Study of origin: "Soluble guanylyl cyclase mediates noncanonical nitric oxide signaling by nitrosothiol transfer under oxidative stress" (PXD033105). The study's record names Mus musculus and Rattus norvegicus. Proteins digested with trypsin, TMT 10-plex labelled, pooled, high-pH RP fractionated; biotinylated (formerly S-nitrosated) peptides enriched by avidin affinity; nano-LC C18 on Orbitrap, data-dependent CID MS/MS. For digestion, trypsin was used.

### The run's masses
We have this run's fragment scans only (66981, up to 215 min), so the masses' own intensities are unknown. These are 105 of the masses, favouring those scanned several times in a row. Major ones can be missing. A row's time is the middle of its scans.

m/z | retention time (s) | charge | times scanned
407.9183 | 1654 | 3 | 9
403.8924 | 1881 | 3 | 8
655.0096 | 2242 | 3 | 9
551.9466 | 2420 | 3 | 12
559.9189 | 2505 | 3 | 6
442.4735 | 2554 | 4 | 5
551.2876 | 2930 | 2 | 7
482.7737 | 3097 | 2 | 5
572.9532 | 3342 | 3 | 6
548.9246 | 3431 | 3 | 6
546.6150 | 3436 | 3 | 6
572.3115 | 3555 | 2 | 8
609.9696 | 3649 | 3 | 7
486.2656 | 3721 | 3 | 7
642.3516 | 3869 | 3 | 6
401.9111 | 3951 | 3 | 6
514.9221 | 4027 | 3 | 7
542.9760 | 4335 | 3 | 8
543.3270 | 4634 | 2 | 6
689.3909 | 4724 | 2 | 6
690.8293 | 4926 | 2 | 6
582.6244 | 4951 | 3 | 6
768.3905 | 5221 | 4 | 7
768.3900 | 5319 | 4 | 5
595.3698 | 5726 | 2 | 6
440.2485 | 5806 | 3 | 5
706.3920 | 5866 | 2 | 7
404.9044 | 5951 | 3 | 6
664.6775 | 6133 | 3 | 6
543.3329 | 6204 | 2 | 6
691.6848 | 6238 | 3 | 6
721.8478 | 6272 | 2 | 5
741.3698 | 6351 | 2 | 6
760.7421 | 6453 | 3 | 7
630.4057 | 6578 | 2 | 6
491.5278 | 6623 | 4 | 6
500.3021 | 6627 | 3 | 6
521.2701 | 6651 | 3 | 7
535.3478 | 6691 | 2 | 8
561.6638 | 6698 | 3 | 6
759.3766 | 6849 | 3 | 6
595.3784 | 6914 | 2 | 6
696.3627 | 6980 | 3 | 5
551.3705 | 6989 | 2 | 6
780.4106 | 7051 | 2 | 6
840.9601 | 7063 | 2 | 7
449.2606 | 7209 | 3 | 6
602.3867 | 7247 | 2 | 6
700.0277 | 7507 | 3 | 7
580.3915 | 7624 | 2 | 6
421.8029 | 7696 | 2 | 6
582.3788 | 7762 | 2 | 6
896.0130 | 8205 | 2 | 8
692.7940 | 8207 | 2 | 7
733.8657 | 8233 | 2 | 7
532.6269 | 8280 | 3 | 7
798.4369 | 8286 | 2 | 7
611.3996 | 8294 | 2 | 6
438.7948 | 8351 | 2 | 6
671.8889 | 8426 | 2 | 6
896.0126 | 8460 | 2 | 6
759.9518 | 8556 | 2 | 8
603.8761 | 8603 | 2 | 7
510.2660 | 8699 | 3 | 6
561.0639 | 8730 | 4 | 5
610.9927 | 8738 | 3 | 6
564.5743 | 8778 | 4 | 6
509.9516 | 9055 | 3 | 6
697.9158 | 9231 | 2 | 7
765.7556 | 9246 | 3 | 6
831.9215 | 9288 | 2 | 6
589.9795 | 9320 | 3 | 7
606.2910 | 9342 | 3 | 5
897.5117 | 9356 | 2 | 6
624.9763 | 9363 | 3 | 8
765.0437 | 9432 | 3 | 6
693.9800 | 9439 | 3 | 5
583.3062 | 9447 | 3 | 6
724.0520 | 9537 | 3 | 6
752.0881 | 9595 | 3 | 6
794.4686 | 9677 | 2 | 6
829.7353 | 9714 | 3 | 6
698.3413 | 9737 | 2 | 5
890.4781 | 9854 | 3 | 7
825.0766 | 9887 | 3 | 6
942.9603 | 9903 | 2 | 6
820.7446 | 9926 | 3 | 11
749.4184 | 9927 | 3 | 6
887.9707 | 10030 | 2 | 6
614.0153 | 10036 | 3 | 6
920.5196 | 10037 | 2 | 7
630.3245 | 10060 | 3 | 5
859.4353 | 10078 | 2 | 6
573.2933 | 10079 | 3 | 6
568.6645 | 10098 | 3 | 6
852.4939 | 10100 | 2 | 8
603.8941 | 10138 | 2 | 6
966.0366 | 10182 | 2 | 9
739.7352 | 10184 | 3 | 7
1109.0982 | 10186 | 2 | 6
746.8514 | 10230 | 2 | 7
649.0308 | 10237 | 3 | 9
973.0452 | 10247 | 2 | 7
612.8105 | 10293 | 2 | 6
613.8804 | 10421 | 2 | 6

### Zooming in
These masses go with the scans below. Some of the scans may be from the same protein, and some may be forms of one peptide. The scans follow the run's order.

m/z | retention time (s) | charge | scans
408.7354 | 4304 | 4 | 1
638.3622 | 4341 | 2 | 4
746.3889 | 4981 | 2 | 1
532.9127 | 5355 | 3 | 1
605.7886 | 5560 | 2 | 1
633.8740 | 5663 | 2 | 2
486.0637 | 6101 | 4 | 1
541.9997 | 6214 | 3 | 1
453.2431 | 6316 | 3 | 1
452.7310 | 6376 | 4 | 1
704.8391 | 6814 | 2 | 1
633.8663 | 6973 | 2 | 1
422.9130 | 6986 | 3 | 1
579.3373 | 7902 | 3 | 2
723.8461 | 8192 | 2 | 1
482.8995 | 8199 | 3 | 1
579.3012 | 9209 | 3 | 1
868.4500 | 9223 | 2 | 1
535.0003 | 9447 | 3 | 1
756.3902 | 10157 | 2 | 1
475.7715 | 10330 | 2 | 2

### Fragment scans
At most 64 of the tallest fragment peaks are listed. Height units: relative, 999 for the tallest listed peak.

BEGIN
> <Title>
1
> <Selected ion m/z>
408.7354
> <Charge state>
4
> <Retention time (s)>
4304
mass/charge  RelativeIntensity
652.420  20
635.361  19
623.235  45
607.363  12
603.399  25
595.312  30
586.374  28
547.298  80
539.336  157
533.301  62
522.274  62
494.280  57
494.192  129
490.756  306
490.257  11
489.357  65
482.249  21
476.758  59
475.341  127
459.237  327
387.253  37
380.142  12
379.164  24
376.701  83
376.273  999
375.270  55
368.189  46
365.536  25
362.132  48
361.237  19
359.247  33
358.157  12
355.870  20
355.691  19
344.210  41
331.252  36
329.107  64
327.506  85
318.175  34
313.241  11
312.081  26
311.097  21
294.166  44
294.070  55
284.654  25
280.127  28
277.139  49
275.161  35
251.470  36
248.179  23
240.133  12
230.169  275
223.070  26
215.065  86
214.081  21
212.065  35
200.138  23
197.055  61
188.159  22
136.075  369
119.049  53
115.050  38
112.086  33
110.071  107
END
Peak identities:
y1+: 376.273
y2+: 539.336
y3+: 652.420
b2+: 344.210
b3+: 459.237
b5++: 376.701
b5+++: 251.470
b7++: 490.756
b7+++: 327.506
b8++: 547.298
y1-NH3+: 359.247
b5-NH3++: 368.189
HR internal: 294.166
HRVE internal: 522.274
imm H: 110.071
imm R-NH3: 112.086
imm Y: 136.075
intact tag: 230.169
Best candidate: [TMT6plex]-GGDHRVELYK[TMT6plex]
Match probability: 99%
Source protein: Lysophosphatidylserine lipase ABHD12 (Abhd12, Q6AYT7, Rattus norvegicus)

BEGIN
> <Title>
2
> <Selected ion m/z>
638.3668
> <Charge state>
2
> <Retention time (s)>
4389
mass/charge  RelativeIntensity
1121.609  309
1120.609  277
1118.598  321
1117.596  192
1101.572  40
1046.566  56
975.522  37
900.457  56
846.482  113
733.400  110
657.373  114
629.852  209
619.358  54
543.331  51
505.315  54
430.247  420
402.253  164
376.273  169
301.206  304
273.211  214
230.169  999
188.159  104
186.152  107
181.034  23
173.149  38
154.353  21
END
Peak identities:
y1+: 376.273
y2+: 505.315
y3+: 619.358
y4+: 733.400
y5+: 846.482
y6+: 975.522
b1+: 301.206
b2+: 430.247
b3+: 543.331
b4+: 657.373
b6+: 900.457
a1+: 273.211
a2+: 402.253
prec-NH3++: 629.852
intact tag: 230.169
Best candidate: [TMT6plex]-AELNNEK[TMT6plex]
Match probability: 99%
Source protein: AP-2 complex subunit beta (Ap2b1, P62944, Rattus norvegicus)

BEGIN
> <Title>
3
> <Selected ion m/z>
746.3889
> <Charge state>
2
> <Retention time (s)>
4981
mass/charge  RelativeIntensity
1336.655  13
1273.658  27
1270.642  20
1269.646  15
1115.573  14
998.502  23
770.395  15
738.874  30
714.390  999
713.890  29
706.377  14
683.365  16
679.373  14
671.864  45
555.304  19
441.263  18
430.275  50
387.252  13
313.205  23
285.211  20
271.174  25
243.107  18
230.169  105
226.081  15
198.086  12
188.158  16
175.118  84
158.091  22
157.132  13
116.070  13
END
Peak identities:
y1+: 175.118
y4+: 430.275
y10+: 1115.573
y1-NH3+: 158.091
y2-NH3+: 271.174
b2-CH4SO+: 441.263
b4-CH4SO+: 683.365
b5-CH4SO+: 770.395
prec-CH4SO++: 714.390
intact tag: 230.169
Best candidate: [TMT6plex]-M[Oxidation]QNQSVEAALR
Match probability: 90%
Source protein: NF-kappa-B essential modulator (Ikbkg, Q6TMG5, Rattus norvegicus)

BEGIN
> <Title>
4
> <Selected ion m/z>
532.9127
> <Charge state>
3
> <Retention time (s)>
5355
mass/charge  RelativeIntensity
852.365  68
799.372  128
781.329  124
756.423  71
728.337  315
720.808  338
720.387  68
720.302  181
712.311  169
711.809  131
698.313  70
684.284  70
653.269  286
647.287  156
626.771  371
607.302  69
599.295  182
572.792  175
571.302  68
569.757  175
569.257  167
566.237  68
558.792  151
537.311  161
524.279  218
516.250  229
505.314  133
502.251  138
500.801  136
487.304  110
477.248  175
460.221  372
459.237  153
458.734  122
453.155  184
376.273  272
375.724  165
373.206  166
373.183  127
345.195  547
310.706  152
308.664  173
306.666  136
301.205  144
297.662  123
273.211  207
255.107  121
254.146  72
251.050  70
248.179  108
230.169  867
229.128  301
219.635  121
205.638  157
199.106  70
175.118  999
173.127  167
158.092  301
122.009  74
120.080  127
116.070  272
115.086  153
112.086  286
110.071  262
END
Peak identities:
y1+: 175.118
y3+: 453.155
y4+: 566.237
y5+: 653.269
y6+: 781.329
y7+: 852.365
y9++: 569.257
y10++: 626.771
b1+: 345.195
b2+: 460.221
b3++: 308.664
b4++: 373.183
b7++: 516.250
b8++: 572.792
b9++: 647.287
b10++: 711.809
y1-NH3+: 158.092
b3-NH3+: 599.295
b4-NH3+: 728.337
b5-NH3+: 799.372
imm R-NH3: 112.086
intact tag: 230.169
y9++ 13C: 569.757
b10++ 13C: 712.311
Best candidate: [TMT6plex]-DDREAQSIC[Methylthio]ER
Match probability: 99%
Source protein: AP-2 complex subunit beta (Ap2b1, P62944, Rattus norvegicus) (or a close relative)

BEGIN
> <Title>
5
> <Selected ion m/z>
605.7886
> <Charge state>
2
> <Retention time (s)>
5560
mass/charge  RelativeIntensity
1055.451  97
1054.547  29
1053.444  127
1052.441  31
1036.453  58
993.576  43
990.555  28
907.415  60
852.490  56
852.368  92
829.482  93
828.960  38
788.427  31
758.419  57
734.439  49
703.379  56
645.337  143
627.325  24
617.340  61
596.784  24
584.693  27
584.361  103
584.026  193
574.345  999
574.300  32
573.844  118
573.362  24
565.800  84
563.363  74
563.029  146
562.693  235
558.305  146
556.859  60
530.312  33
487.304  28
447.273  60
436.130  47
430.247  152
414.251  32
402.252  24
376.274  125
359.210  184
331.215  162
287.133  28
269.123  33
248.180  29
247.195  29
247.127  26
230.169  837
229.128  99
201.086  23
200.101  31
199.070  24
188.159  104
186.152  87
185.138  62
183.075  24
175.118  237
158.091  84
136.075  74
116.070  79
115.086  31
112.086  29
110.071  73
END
Peak identities:
y1+: 175.118
y7+: 852.368
b1+: 359.210
b2+: 430.247
b3+: 558.305
b4+: 645.337
b5+: 758.419
b6+: 907.415
b7+: 1036.453
y1-NH3+: 158.091
y2-NH3+: 287.133
y3-NH3+: 436.130
b4-H2O+: 627.325
a1+: 331.215
a2+: 402.252
a3+: 530.312
a4+: 617.340
prec-H2O++: 596.784
imm R-NH3: 112.086
intact tag: 230.169
Best candidate: [TMT6plex]-EAQSIC[Methylthio]ER
Match probability: 99%
Source protein: AP-2 complex subunit beta (Ap2b1, P62944, Rattus norvegicus) (or a close relative)

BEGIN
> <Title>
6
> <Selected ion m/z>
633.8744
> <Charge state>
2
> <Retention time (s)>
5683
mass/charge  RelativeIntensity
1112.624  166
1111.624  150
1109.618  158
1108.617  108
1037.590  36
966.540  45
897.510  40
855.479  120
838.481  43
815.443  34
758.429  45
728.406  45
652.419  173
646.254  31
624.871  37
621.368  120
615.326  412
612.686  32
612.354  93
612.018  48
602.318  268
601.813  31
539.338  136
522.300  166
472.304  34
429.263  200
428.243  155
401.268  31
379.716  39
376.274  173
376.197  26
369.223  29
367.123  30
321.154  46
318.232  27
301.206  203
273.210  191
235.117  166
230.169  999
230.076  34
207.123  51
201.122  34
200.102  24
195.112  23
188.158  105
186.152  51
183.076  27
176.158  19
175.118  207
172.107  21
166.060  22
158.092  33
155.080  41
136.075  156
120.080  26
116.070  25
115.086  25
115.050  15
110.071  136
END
Peak identities:
y1+: 376.274
y2+: 539.338
y3+: 652.419
y5+: 838.481
y6+: 966.540
b1+: 301.206
b2+: 429.263
b4+: 615.326
b5+: 728.406
a1+: 273.210
a2+: 401.268
a3+: 472.304
prec-H2O++: 624.871
imm Y: 136.075
intact tag: 230.169
Best candidate: [TMT6plex]-AQADIYK[TMT6plex]
Match probability: 98%
Source protein: NF-kappa-B essential modulator (Ikbkg, Q6TMG5, Rattus norvegicus)

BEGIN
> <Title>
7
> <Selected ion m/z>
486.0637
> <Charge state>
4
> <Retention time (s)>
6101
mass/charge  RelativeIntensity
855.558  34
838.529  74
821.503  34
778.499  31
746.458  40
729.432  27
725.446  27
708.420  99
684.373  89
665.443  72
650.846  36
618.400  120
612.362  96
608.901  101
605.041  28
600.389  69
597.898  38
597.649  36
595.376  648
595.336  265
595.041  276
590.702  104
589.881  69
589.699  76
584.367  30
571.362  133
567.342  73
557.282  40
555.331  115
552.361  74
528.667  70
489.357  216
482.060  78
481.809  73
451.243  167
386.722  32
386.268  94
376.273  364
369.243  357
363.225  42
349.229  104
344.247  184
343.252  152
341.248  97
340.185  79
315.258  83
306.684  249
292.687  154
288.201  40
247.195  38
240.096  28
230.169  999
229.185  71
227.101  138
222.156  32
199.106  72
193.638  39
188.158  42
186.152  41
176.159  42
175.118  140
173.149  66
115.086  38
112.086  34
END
Peak identities:
y1+: 376.273
y2+: 489.357
y3+: 618.400
y4+: 746.458
y5++: 552.361
y6++: 608.901
y7++: 665.443
b1+: 386.268
b1++: 193.638
b3+: 612.362
b3++: 306.684
b4+: 725.446
b4++: 363.225
b5+: 838.529
y3-H2O+: 600.389
y4-NH3+: 729.432
b3-NH3+: 595.336
b4-NH3+: 708.420
b5-NH3+: 821.503
b6-NH3++: 589.881
a3+: 584.367
prec-NH3++++: 481.809
PEI internal: 340.185
imm R-NH3: 112.086
intact tag: 230.169
prec-NH3++++ 13C: 482.060
Best candidate: [TMT6plex]-RPEILK[TMT6plex]QEIK[TMT6plex]
Match probability: 99%
Source protein: AP-2 complex subunit beta (Ap2b1, P62944, Rattus norvegicus)

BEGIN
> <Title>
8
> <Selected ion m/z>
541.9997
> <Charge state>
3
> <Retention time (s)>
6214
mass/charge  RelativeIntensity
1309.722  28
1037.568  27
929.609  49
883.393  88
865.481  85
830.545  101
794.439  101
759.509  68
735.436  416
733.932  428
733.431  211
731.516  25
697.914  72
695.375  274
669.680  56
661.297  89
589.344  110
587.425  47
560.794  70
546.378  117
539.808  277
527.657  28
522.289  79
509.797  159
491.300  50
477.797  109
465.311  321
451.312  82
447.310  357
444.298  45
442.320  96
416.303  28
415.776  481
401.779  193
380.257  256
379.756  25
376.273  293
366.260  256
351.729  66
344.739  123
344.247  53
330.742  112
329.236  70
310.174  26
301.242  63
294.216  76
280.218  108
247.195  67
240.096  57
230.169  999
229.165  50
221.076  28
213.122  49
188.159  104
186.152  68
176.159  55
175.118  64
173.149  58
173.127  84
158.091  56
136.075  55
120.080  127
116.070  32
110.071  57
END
Peak identities:
y1+: 376.273
y2+: 447.310
y3+: 546.378
y4+: 695.375
y5+: 794.439
y6+: 865.481
y8+: 1037.568
b1+: 587.425
b1++: 294.216
b2++: 344.739
b3+: 759.509
b3++: 380.257
b4+: 830.545
b4++: 415.776
b5+: 929.609
b5++: 465.311
b6++: 539.808
b7++: 589.344
a3+: 731.516
intact tag: 230.169
Best candidate: [TMT6plex]-K[TMT6plex]TAAVC[Methylthio]VAK[TMT6plex]
Match probability: 99%
Source protein: AP-2 complex subunit beta (Ap2b1, P62944, Rattus norvegicus) (or a close relative)

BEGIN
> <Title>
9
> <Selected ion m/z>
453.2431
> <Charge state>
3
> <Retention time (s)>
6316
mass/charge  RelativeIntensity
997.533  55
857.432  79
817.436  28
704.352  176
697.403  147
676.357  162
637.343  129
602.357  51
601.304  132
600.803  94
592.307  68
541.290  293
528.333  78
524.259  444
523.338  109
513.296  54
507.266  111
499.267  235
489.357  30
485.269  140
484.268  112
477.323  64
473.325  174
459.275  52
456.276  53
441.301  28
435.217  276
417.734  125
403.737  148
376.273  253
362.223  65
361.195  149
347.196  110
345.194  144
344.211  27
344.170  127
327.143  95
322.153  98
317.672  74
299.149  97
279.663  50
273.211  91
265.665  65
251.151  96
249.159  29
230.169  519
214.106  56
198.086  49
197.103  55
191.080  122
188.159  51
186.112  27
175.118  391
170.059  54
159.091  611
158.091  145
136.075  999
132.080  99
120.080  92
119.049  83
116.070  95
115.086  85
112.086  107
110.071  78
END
Peak identities:
y1+: 175.118
y2+: 361.195
y3+: 524.259
y4+: 637.343
y6+: 857.432
y7++: 507.266
b1+: 345.194
b2++: 251.151
b3++: 279.663
b5++: 417.734
b6+: 997.533
b6++: 499.267
b7++: 592.307
y1-NH3+: 158.091
y2-NH3+: 344.170
b2-NH3+: 484.268
b3-NH3+: 541.290
b4-NH3+: 704.352
b5-NH3+: 817.436
imm R-NH3: 112.086
imm Y: 136.075
imm W: 159.091
intact tag: 230.169
Best candidate: [TMT6plex]-DRGYIYWR
Match probability: 99%
Source protein: AP-2 complex subunit beta (Ap2b1, P62944, Rattus norvegicus) (or a close relative)

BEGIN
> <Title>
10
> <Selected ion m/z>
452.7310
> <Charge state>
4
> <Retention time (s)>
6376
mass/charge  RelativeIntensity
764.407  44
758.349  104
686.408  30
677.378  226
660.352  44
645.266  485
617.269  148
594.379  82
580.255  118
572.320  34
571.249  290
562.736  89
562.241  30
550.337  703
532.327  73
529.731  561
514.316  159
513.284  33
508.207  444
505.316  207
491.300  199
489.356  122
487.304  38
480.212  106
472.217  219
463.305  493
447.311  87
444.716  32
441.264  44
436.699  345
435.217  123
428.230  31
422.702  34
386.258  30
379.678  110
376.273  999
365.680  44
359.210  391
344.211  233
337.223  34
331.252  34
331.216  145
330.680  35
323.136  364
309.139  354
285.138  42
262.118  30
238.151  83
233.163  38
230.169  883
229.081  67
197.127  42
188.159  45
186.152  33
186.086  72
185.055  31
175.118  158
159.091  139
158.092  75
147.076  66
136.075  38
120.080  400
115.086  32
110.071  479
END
Peak identities:
y1+: 376.273
y2+: 463.305
y3+: 550.337
b1+: 359.210
b2+: 508.207
b3+: 645.266
b3++: 323.136
b4+: 758.349
b4++: 379.678
b5++: 436.699
b6++: 472.217
b7++: 529.731
b8++: 580.255
y3-H2O+: 532.327
b8-H2O++: 571.249
a1+: 331.216
a2+: 480.212
a3+: 617.269
NA-CO internal: 158.092
NA internal: 186.086
imm H: 110.071
intact tag: 230.169
Best candidate: [TMT6plex]-EC[Methylthio]HLNADTVSSK[TMT6plex]
Match probability: 99%
Source protein: AP-2 complex subunit beta (Ap2b1, P62944, Rattus norvegicus)

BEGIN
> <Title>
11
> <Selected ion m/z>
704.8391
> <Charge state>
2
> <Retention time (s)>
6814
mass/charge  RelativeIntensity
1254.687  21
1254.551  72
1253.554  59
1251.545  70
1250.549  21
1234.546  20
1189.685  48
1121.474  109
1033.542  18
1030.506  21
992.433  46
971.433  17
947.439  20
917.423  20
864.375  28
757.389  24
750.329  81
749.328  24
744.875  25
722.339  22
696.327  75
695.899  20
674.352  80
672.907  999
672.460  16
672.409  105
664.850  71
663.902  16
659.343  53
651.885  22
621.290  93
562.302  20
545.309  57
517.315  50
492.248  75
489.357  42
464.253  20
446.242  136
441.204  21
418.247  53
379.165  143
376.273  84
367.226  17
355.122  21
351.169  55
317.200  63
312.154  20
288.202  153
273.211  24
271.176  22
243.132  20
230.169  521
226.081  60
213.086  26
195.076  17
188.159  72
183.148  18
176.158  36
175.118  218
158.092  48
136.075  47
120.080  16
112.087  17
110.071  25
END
Peak identities:
y1+: 175.118
y2+: 288.202
y5+: 659.343
y7+: 917.423
y8+: 1030.506
b1+: 379.165
b2+: 492.248
b3+: 621.290
b4+: 750.329
b5+: 864.375
b6+: 992.433
b7+: 1121.474
y1-NH3+: 158.092
y2-NH3+: 271.176
a1+: 351.169
a2+: 464.253
a4+: 722.339
prec-NH3++: 696.327
imm R-NH3: 112.087
intact tag: 230.169
Best candidate: [TMT6plex]-C[Methylthio]LEENQELR
Match probability: 99%
Source protein: NF-kappa-B essential modulator (Ikbkg, Q6TMG5, Rattus norvegicus)

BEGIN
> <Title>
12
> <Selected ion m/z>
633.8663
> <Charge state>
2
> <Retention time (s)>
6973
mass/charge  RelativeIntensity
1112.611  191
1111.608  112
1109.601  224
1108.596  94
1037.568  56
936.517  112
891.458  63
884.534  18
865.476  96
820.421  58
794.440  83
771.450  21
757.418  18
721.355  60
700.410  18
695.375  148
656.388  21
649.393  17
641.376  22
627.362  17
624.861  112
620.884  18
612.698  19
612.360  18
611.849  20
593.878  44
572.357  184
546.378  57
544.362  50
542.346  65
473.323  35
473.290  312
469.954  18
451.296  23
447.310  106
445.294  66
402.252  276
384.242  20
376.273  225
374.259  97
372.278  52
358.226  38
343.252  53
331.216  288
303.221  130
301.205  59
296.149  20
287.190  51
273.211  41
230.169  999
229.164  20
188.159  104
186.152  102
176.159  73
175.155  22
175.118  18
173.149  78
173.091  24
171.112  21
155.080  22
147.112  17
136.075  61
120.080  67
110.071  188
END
Relative to scan 8, the neutral mass is about 357.26 Da lighter. Recurring here: that scan's y1+, y2+, y3+, y4+, y5+ and y6+. Moved by the same mass: that scan's b3+ to 402.252 (b2+ here), b4+ to 473.290 (b3+ here), b5+ to 572.357 (b4+ here).
Peak identities:
y1+: 376.273
y2+: 447.310
y3+: 546.378
y4+: 695.375
y5+: 794.440
y6+: 865.476
y7+: 936.517
b1+: 331.216
b2+: 402.252
b3+: 473.290
b4+: 572.357
b5+: 721.355
b6+: 820.421
b7+: 891.458
b2-H2O+: 384.242
a1+: 303.221
a2+: 374.259
a3+: 445.294
a4+: 544.362
prec-H2O++: 624.861
AV internal: 171.112
intact tag: 230.169
Best candidate: [TMT6plex]-TAAVC[Methylthio]VAK[TMT6plex]
Match probability: 99%
Source protein: AP-2 complex subunit beta (Ap2b1, P62944, Rattus norvegicus) (or a close relative)

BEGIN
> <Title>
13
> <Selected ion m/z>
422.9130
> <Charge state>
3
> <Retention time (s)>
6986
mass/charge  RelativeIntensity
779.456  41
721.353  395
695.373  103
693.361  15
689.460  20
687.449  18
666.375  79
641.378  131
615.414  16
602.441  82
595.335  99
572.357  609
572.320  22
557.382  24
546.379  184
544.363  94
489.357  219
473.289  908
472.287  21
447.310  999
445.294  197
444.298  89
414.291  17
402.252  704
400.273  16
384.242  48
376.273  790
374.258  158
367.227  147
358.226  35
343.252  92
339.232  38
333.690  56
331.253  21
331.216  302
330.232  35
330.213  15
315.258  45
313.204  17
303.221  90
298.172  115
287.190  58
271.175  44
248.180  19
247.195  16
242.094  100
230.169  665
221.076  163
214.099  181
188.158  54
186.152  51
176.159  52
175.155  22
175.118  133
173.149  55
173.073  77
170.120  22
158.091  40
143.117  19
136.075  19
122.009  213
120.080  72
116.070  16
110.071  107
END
The same neutral mass as scan 12, at another charge and at about the same time. Shared peaks include that scan's b2+, b3+, b4+, b5+, y1+, y2+, y3+ and y4+.
Peak identities:
y1+: 376.273
y2+: 447.310
y3+: 546.379
y4+: 695.373
b1+: 331.216
b2+: 402.252
b3+: 473.289
b4+: 572.357
b5+: 721.353
b2-H2O+: 384.242
a1+: 303.221
a2+: 374.258
a3+: 445.294
a4+: 544.363
a5+: 693.361
intact tag: 230.169
Best candidate: [TMT6plex]-TAAVC[Methylthio]VAK[TMT6plex]
Match probability: 99%
Source protein: AP-2 complex subunit beta (Ap2b1, P62944, Rattus norvegicus) (or a close relative)

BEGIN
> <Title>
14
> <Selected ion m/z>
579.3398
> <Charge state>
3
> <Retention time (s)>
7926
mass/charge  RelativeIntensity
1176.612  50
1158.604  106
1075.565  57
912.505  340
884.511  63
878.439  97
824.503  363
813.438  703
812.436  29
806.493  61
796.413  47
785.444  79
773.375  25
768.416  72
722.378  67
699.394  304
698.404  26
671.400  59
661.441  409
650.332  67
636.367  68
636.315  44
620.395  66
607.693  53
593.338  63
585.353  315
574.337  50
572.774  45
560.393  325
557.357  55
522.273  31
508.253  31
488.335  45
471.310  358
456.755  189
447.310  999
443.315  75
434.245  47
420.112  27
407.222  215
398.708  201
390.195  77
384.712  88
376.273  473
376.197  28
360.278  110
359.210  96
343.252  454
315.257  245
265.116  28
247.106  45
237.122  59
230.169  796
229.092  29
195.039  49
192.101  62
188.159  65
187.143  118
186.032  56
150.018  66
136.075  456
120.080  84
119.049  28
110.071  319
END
Peak identities:
y1+: 376.273
y2+: 447.310
y3+: 560.393
y4+: 661.441
y5+: 824.503
b1+: 343.252
b2+: 471.310
b3+: 585.353
b4+: 699.394
b5+: 813.438
b6+: 912.505
b7+: 1075.565
b8+: 1176.612
y5-H2O+: 806.493
b5-NH3+: 796.413
b8-H2O+: 1158.604
a1+: 315.257
a2+: 443.315
a3+: 557.357
a4+: 671.400
a5+: 785.444
a6+: 884.511
NN internal: 229.092
YT-CO internal: 237.122
YT-H2O internal: 247.106
YT internal: 265.116
imm Y: 136.075
intact tag: 230.169
Best candidate: [TMT6plex]-LQNNNVYTIAK[TMT6plex]
Match probability: 99%
Source protein: AP-2 complex subunit beta (Ap2b1, P62944, Rattus norvegicus)

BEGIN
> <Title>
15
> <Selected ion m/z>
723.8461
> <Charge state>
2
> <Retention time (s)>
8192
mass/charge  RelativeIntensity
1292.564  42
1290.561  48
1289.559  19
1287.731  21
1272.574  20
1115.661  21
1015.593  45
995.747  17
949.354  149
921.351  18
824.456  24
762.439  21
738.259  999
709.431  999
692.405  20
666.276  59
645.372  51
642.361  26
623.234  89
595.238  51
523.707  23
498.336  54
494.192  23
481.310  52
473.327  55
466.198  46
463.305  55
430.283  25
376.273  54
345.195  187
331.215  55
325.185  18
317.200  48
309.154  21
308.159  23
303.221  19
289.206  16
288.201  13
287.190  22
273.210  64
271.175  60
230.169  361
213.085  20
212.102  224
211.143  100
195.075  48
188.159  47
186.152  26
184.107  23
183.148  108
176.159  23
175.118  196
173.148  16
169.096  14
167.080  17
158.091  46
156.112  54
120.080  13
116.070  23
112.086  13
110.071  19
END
Peak identities:
y1+: 175.118
y2+: 288.201
y4+: 498.336
y6+: 709.431
y7+: 824.456
b1+: 345.195
b2+: 494.192
b3+: 623.234
b4+: 738.259
b6+: 949.354
b9+: 1272.574
y1-NH3+: 158.091
y2-NH3+: 271.175
y4-NH3+: 481.310
y6-NH3+: 692.405
a1+: 317.200
a2+: 466.198
a3+: 595.238
PL-CO internal: 183.148
PN-CO internal: 184.107
PL internal: 211.143
PN internal: 212.102
DP internal: 213.085
PNP internal: 309.154
NPL internal: 325.185
imm R-NH3: 112.086
intact tag: 230.169
Best candidate: [TMT6plex]-DC[Methylthio]EDPNPLIR
Match probability: 99%
Source protein: AP-2 complex subunit beta (Ap2b1, P62944, Rattus norvegicus) (or a close relative)

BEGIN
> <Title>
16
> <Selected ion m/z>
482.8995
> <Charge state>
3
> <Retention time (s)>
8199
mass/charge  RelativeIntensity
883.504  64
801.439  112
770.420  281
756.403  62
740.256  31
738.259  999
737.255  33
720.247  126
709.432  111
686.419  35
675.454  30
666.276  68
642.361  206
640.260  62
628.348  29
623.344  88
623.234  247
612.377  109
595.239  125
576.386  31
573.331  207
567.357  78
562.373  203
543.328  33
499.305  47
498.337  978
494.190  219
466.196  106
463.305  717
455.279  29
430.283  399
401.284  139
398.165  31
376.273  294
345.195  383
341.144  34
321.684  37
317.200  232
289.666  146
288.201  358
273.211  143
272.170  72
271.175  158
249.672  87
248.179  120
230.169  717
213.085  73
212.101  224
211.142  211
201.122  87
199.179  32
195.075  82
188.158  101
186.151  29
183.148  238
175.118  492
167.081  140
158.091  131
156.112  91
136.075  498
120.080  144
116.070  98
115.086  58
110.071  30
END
Same neutral mass as scan 15, at another charge and at about the same time. Shared peaks include scan 15's b1+, b2+, b3+, b4+, y1+, y2+, y4+ and y6+.
Peak identities:
y1+: 175.118
y2+: 288.201
y3+: 401.284
y4+: 498.337
y4++: 249.672
y5+: 612.377
y6+: 709.432
b1+: 345.195
b2+: 494.190
b3+: 623.234
b4+: 738.259
y1-NH3+: 158.091
y2-NH3+: 271.175
b4-H2O+: 720.247
a1+: 317.200
a2+: 466.196
a3+: 595.239
PL-CO internal: 183.148
PL internal: 211.142
PN internal: 212.101
DP internal: 213.085
intact tag: 230.169
Best candidate: [TMT6plex]-DC[Methylthio]EDPNPLIR
Match probability: 99%
Source protein: AP-2 complex subunit beta (Ap2b1, P62944, Rattus norvegicus) (or a close relative)

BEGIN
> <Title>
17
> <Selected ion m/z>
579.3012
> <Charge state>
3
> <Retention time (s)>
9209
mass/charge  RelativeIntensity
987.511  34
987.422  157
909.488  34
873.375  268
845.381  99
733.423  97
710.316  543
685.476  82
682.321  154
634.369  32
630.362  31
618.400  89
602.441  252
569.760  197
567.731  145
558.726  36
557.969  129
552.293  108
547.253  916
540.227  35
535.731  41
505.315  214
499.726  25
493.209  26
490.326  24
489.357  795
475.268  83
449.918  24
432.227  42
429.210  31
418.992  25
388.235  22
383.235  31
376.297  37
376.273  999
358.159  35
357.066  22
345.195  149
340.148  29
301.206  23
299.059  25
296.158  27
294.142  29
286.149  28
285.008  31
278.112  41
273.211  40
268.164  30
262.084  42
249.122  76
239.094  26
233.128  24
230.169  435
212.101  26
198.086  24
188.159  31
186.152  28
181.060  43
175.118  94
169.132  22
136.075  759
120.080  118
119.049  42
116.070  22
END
Peak identities:
y1+: 376.273
y2+: 489.357
y3+: 602.441
b1+: 345.195
b2+: 432.227
b3+: 547.253
b4+: 710.316
b5+: 873.375
b6+: 987.422
y4-CH4SO+: 685.476
a4+: 682.321
a5+: 845.381
prec-CH4SO+++: 557.969
NM[Oxidation] internal: 262.084
YN internal: 278.112
imm Y: 136.075
intact tag: 230.169
Best candidate: [TMT6plex]-DSDYYNM[Oxidation]LLK[TMT6plex]
Match probability: 99%
Source protein: AP-2 complex subunit beta (Ap2b1, P62944, Rattus norvegicus)

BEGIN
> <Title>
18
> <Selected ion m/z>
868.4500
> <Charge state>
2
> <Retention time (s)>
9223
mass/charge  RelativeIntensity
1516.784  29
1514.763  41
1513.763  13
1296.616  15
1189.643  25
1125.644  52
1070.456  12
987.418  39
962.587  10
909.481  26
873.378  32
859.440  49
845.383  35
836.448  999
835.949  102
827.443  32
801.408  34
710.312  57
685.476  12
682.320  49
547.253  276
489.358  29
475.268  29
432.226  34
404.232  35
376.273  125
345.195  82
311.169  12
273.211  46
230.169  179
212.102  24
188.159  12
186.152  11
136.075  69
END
The same neutral mass as scan 17, in a different charge state and at about the same time. Shared peaks include that scan's b1+, b2+, b3+, b4+, b5+, b6+, y1+ and y2+.
Peak identities:
y1+: 376.273
y2+: 489.358
y7+: 1189.643
b1+: 345.195
b2+: 432.226
b3+: 547.253
b4+: 710.312
b5+: 873.378
b6+: 987.418
y4-CH4SO+: 685.476
y6-CH4SO+: 962.587
y7-CH4SO+: 1125.644
b7-CH4SO+: 1070.456
b9-CH4SO+: 1296.616
a2+: 404.232
a4+: 682.320
a5+: 845.383
prec-CH4SO++: 836.448
prec-H2O++: 859.440
imm Y: 136.075
intact tag: 230.169
Best candidate: [TMT6plex]-DSDYYNM[Oxidation]LLK[TMT6plex]
Match probability: 99%
Source protein: AP-2 complex subunit beta (Ap2b1, P62944, Rattus norvegicus)

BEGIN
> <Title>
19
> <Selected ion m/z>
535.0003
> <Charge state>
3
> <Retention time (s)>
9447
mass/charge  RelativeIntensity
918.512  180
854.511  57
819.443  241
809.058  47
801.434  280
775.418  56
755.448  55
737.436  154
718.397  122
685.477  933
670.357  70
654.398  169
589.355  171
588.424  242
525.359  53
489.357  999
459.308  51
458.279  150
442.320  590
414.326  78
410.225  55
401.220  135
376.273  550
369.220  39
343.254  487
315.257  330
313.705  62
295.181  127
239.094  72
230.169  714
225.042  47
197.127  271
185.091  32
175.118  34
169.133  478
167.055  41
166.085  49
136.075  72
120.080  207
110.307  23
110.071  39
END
Peak identities:
y1+: 376.273
y2+: 489.357
y3+: 588.424
y4+: 685.477
b1+: 343.254
b2+: 442.320
b3+: 589.355
b4+: 718.397
b5+: 819.443
b6+: 918.512
b3-CH4SO+: 525.359
b4-CH4SO+: 654.398
b5-CH4SO+: 755.448
b5-H2O+: 801.434
b6-CH4SO+: 854.511
a1+: 315.257
a2+: 414.326
VP-CO internal: 169.133
VP internal: 197.127
intact tag: 230.169
Best candidate: [TMT6plex]-IVM[Oxidation]ETVPVLK[TMT6plex]
Match probability: 99%
Source protein: NF-kappa-B essential modulator (Ikbkg, Q6TMG5, Rattus norvegicus)

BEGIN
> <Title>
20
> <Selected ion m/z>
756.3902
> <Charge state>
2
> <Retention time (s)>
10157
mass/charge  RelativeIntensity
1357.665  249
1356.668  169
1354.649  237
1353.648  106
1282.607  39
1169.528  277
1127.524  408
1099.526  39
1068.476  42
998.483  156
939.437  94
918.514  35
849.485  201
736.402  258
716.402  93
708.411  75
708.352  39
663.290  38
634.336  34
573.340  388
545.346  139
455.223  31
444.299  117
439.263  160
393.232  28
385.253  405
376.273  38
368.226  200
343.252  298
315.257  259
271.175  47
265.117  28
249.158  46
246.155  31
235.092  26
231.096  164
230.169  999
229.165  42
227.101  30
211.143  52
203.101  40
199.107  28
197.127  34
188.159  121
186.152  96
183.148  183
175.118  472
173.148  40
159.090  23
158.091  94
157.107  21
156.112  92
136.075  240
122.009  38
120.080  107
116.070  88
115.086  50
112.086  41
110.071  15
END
Peak identities:
y1+: 175.118
y3+: 385.253
y5+: 663.290
y7+: 939.437
y8+: 1068.476
y9+: 1169.528
b1+: 343.252
b2+: 444.299
b3+: 573.340
b4+: 736.402
b5+: 849.485
b6+: 998.483
b7+: 1127.524
y1-H2O+: 157.107
y1-NH3+: 158.091
y2-NH3+: 271.175
y3-NH3+: 368.226
a1+: 315.257
a3+: 545.346
a4+: 708.411
a7+: 1099.526
PL-CO internal: 183.148
EP-CO internal: 199.107
TE-CO internal: 203.101
PL internal: 211.143
EP internal: 227.101
TE internal: 231.096
imm R-NH3: 112.086
imm Y: 136.075
intact tag: 230.169
Best candidate: [TMT6plex]-ITEYLC[Methylthio]EPLR
Match probability: 99%
Source protein: AP-2 complex subunit beta (Ap2b1, P62944, Rattus norvegicus) (or a close relative)

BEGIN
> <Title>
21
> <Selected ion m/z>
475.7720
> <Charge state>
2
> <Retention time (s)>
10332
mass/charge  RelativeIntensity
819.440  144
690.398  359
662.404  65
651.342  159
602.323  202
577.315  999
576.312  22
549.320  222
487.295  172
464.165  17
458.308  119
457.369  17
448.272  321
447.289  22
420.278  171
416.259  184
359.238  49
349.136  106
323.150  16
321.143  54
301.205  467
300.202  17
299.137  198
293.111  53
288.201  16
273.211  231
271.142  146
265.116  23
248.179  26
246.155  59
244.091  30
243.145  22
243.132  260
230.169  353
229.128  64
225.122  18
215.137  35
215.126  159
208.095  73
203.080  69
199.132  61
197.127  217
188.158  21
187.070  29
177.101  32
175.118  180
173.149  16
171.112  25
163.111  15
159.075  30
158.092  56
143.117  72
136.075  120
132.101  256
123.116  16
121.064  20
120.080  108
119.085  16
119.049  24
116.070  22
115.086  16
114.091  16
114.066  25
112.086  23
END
Peak identities: none
Best candidate: unidentified

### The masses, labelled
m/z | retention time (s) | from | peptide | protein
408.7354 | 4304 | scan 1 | [TMT6plex]-GGDHRVELYK[TMT6plex] | Abhd12
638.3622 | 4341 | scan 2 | [TMT6plex]-AELNNEK[TMT6plex] | Ap2b1
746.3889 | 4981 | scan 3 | [TMT6plex]-M[Oxidation]QNQSVEAALR | Ikbkg
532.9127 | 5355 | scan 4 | [TMT6plex]-DDREAQSIC[Methylthio]ER | Ap2b1 (or a close relative)
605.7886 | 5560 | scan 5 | [TMT6plex]-EAQSIC[Methylthio]ER | Ap2b1 (or a close relative)
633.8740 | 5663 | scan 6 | [TMT6plex]-AQADIYK[TMT6plex] | Ikbkg
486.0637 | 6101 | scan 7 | [TMT6plex]-RPEILK[TMT6plex]QEIK[TMT6plex] | Ap2b1
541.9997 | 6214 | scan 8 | [TMT6plex]-K[TMT6plex]TAAVC[Methylthio]VAK[TMT6plex] | Ap2b1 (or a close relative)
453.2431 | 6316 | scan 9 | [TMT6plex]-DRGYIYWR | Ap2b1 (or a close relative)
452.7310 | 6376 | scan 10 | [TMT6plex]-EC[Methylthio]HLNADTVSSK[TMT6plex] | Ap2b1
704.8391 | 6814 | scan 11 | [TMT6plex]-C[Methylthio]LEENQELR | Ikbkg
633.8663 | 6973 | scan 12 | [TMT6plex]-TAAVC[Methylthio]VAK[TMT6plex] | Ap2b1 (or a close relative)
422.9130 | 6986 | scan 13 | [TMT6plex]-TAAVC[Methylthio]VAK[TMT6plex] | Ap2b1 (or a close relative)
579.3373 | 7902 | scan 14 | [TMT6plex]-LQNNNVYTIAK[TMT6plex] | Ap2b1
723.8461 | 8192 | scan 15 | [TMT6plex]-DC[Methylthio]EDPNPLIR | Ap2b1 (or a close relative)
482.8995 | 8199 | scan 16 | [TMT6plex]-DC[Methylthio]EDPNPLIR | Ap2b1 (or a close relative)
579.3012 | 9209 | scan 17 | [TMT6plex]-DSDYYNM[Oxidation]LLK[TMT6plex] | Ap2b1
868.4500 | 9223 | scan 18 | [TMT6plex]-DSDYYNM[Oxidation]LLK[TMT6plex] | Ap2b1
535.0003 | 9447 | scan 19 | [TMT6plex]-IVM[Oxidation]ETVPVLK[TMT6plex] | Ikbkg
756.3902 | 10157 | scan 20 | [TMT6plex]-ITEYLC[Methylthio]EPLR | Ap2b1 (or a close relative)
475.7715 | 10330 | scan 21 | not assigned | -

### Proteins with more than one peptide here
- Scans 2, 4, 5, 7, 8, 9, 10, 12, 13, 14, 15, 16, 17, 18 and 20: 12 peptides of AP-2 complex subunit beta (Ap2b1, P62944, Rattus norvegicus). These scans cover residues 20-26, 94-103, 118-127, 139-147, 233-243, 273-282, 313-322, 521-528 and 856-878 of its 937 residues. 7 of the peptides could also come from a close relative.
- Scans 3, 6, 11 and 19: 4 peptides of NF-kappa-B essential modulator (Ikbkg, Q6TMG5, Rattus norvegicus). These scans cover residues 54-62, 204-214 and 286-302 of its 412 residues.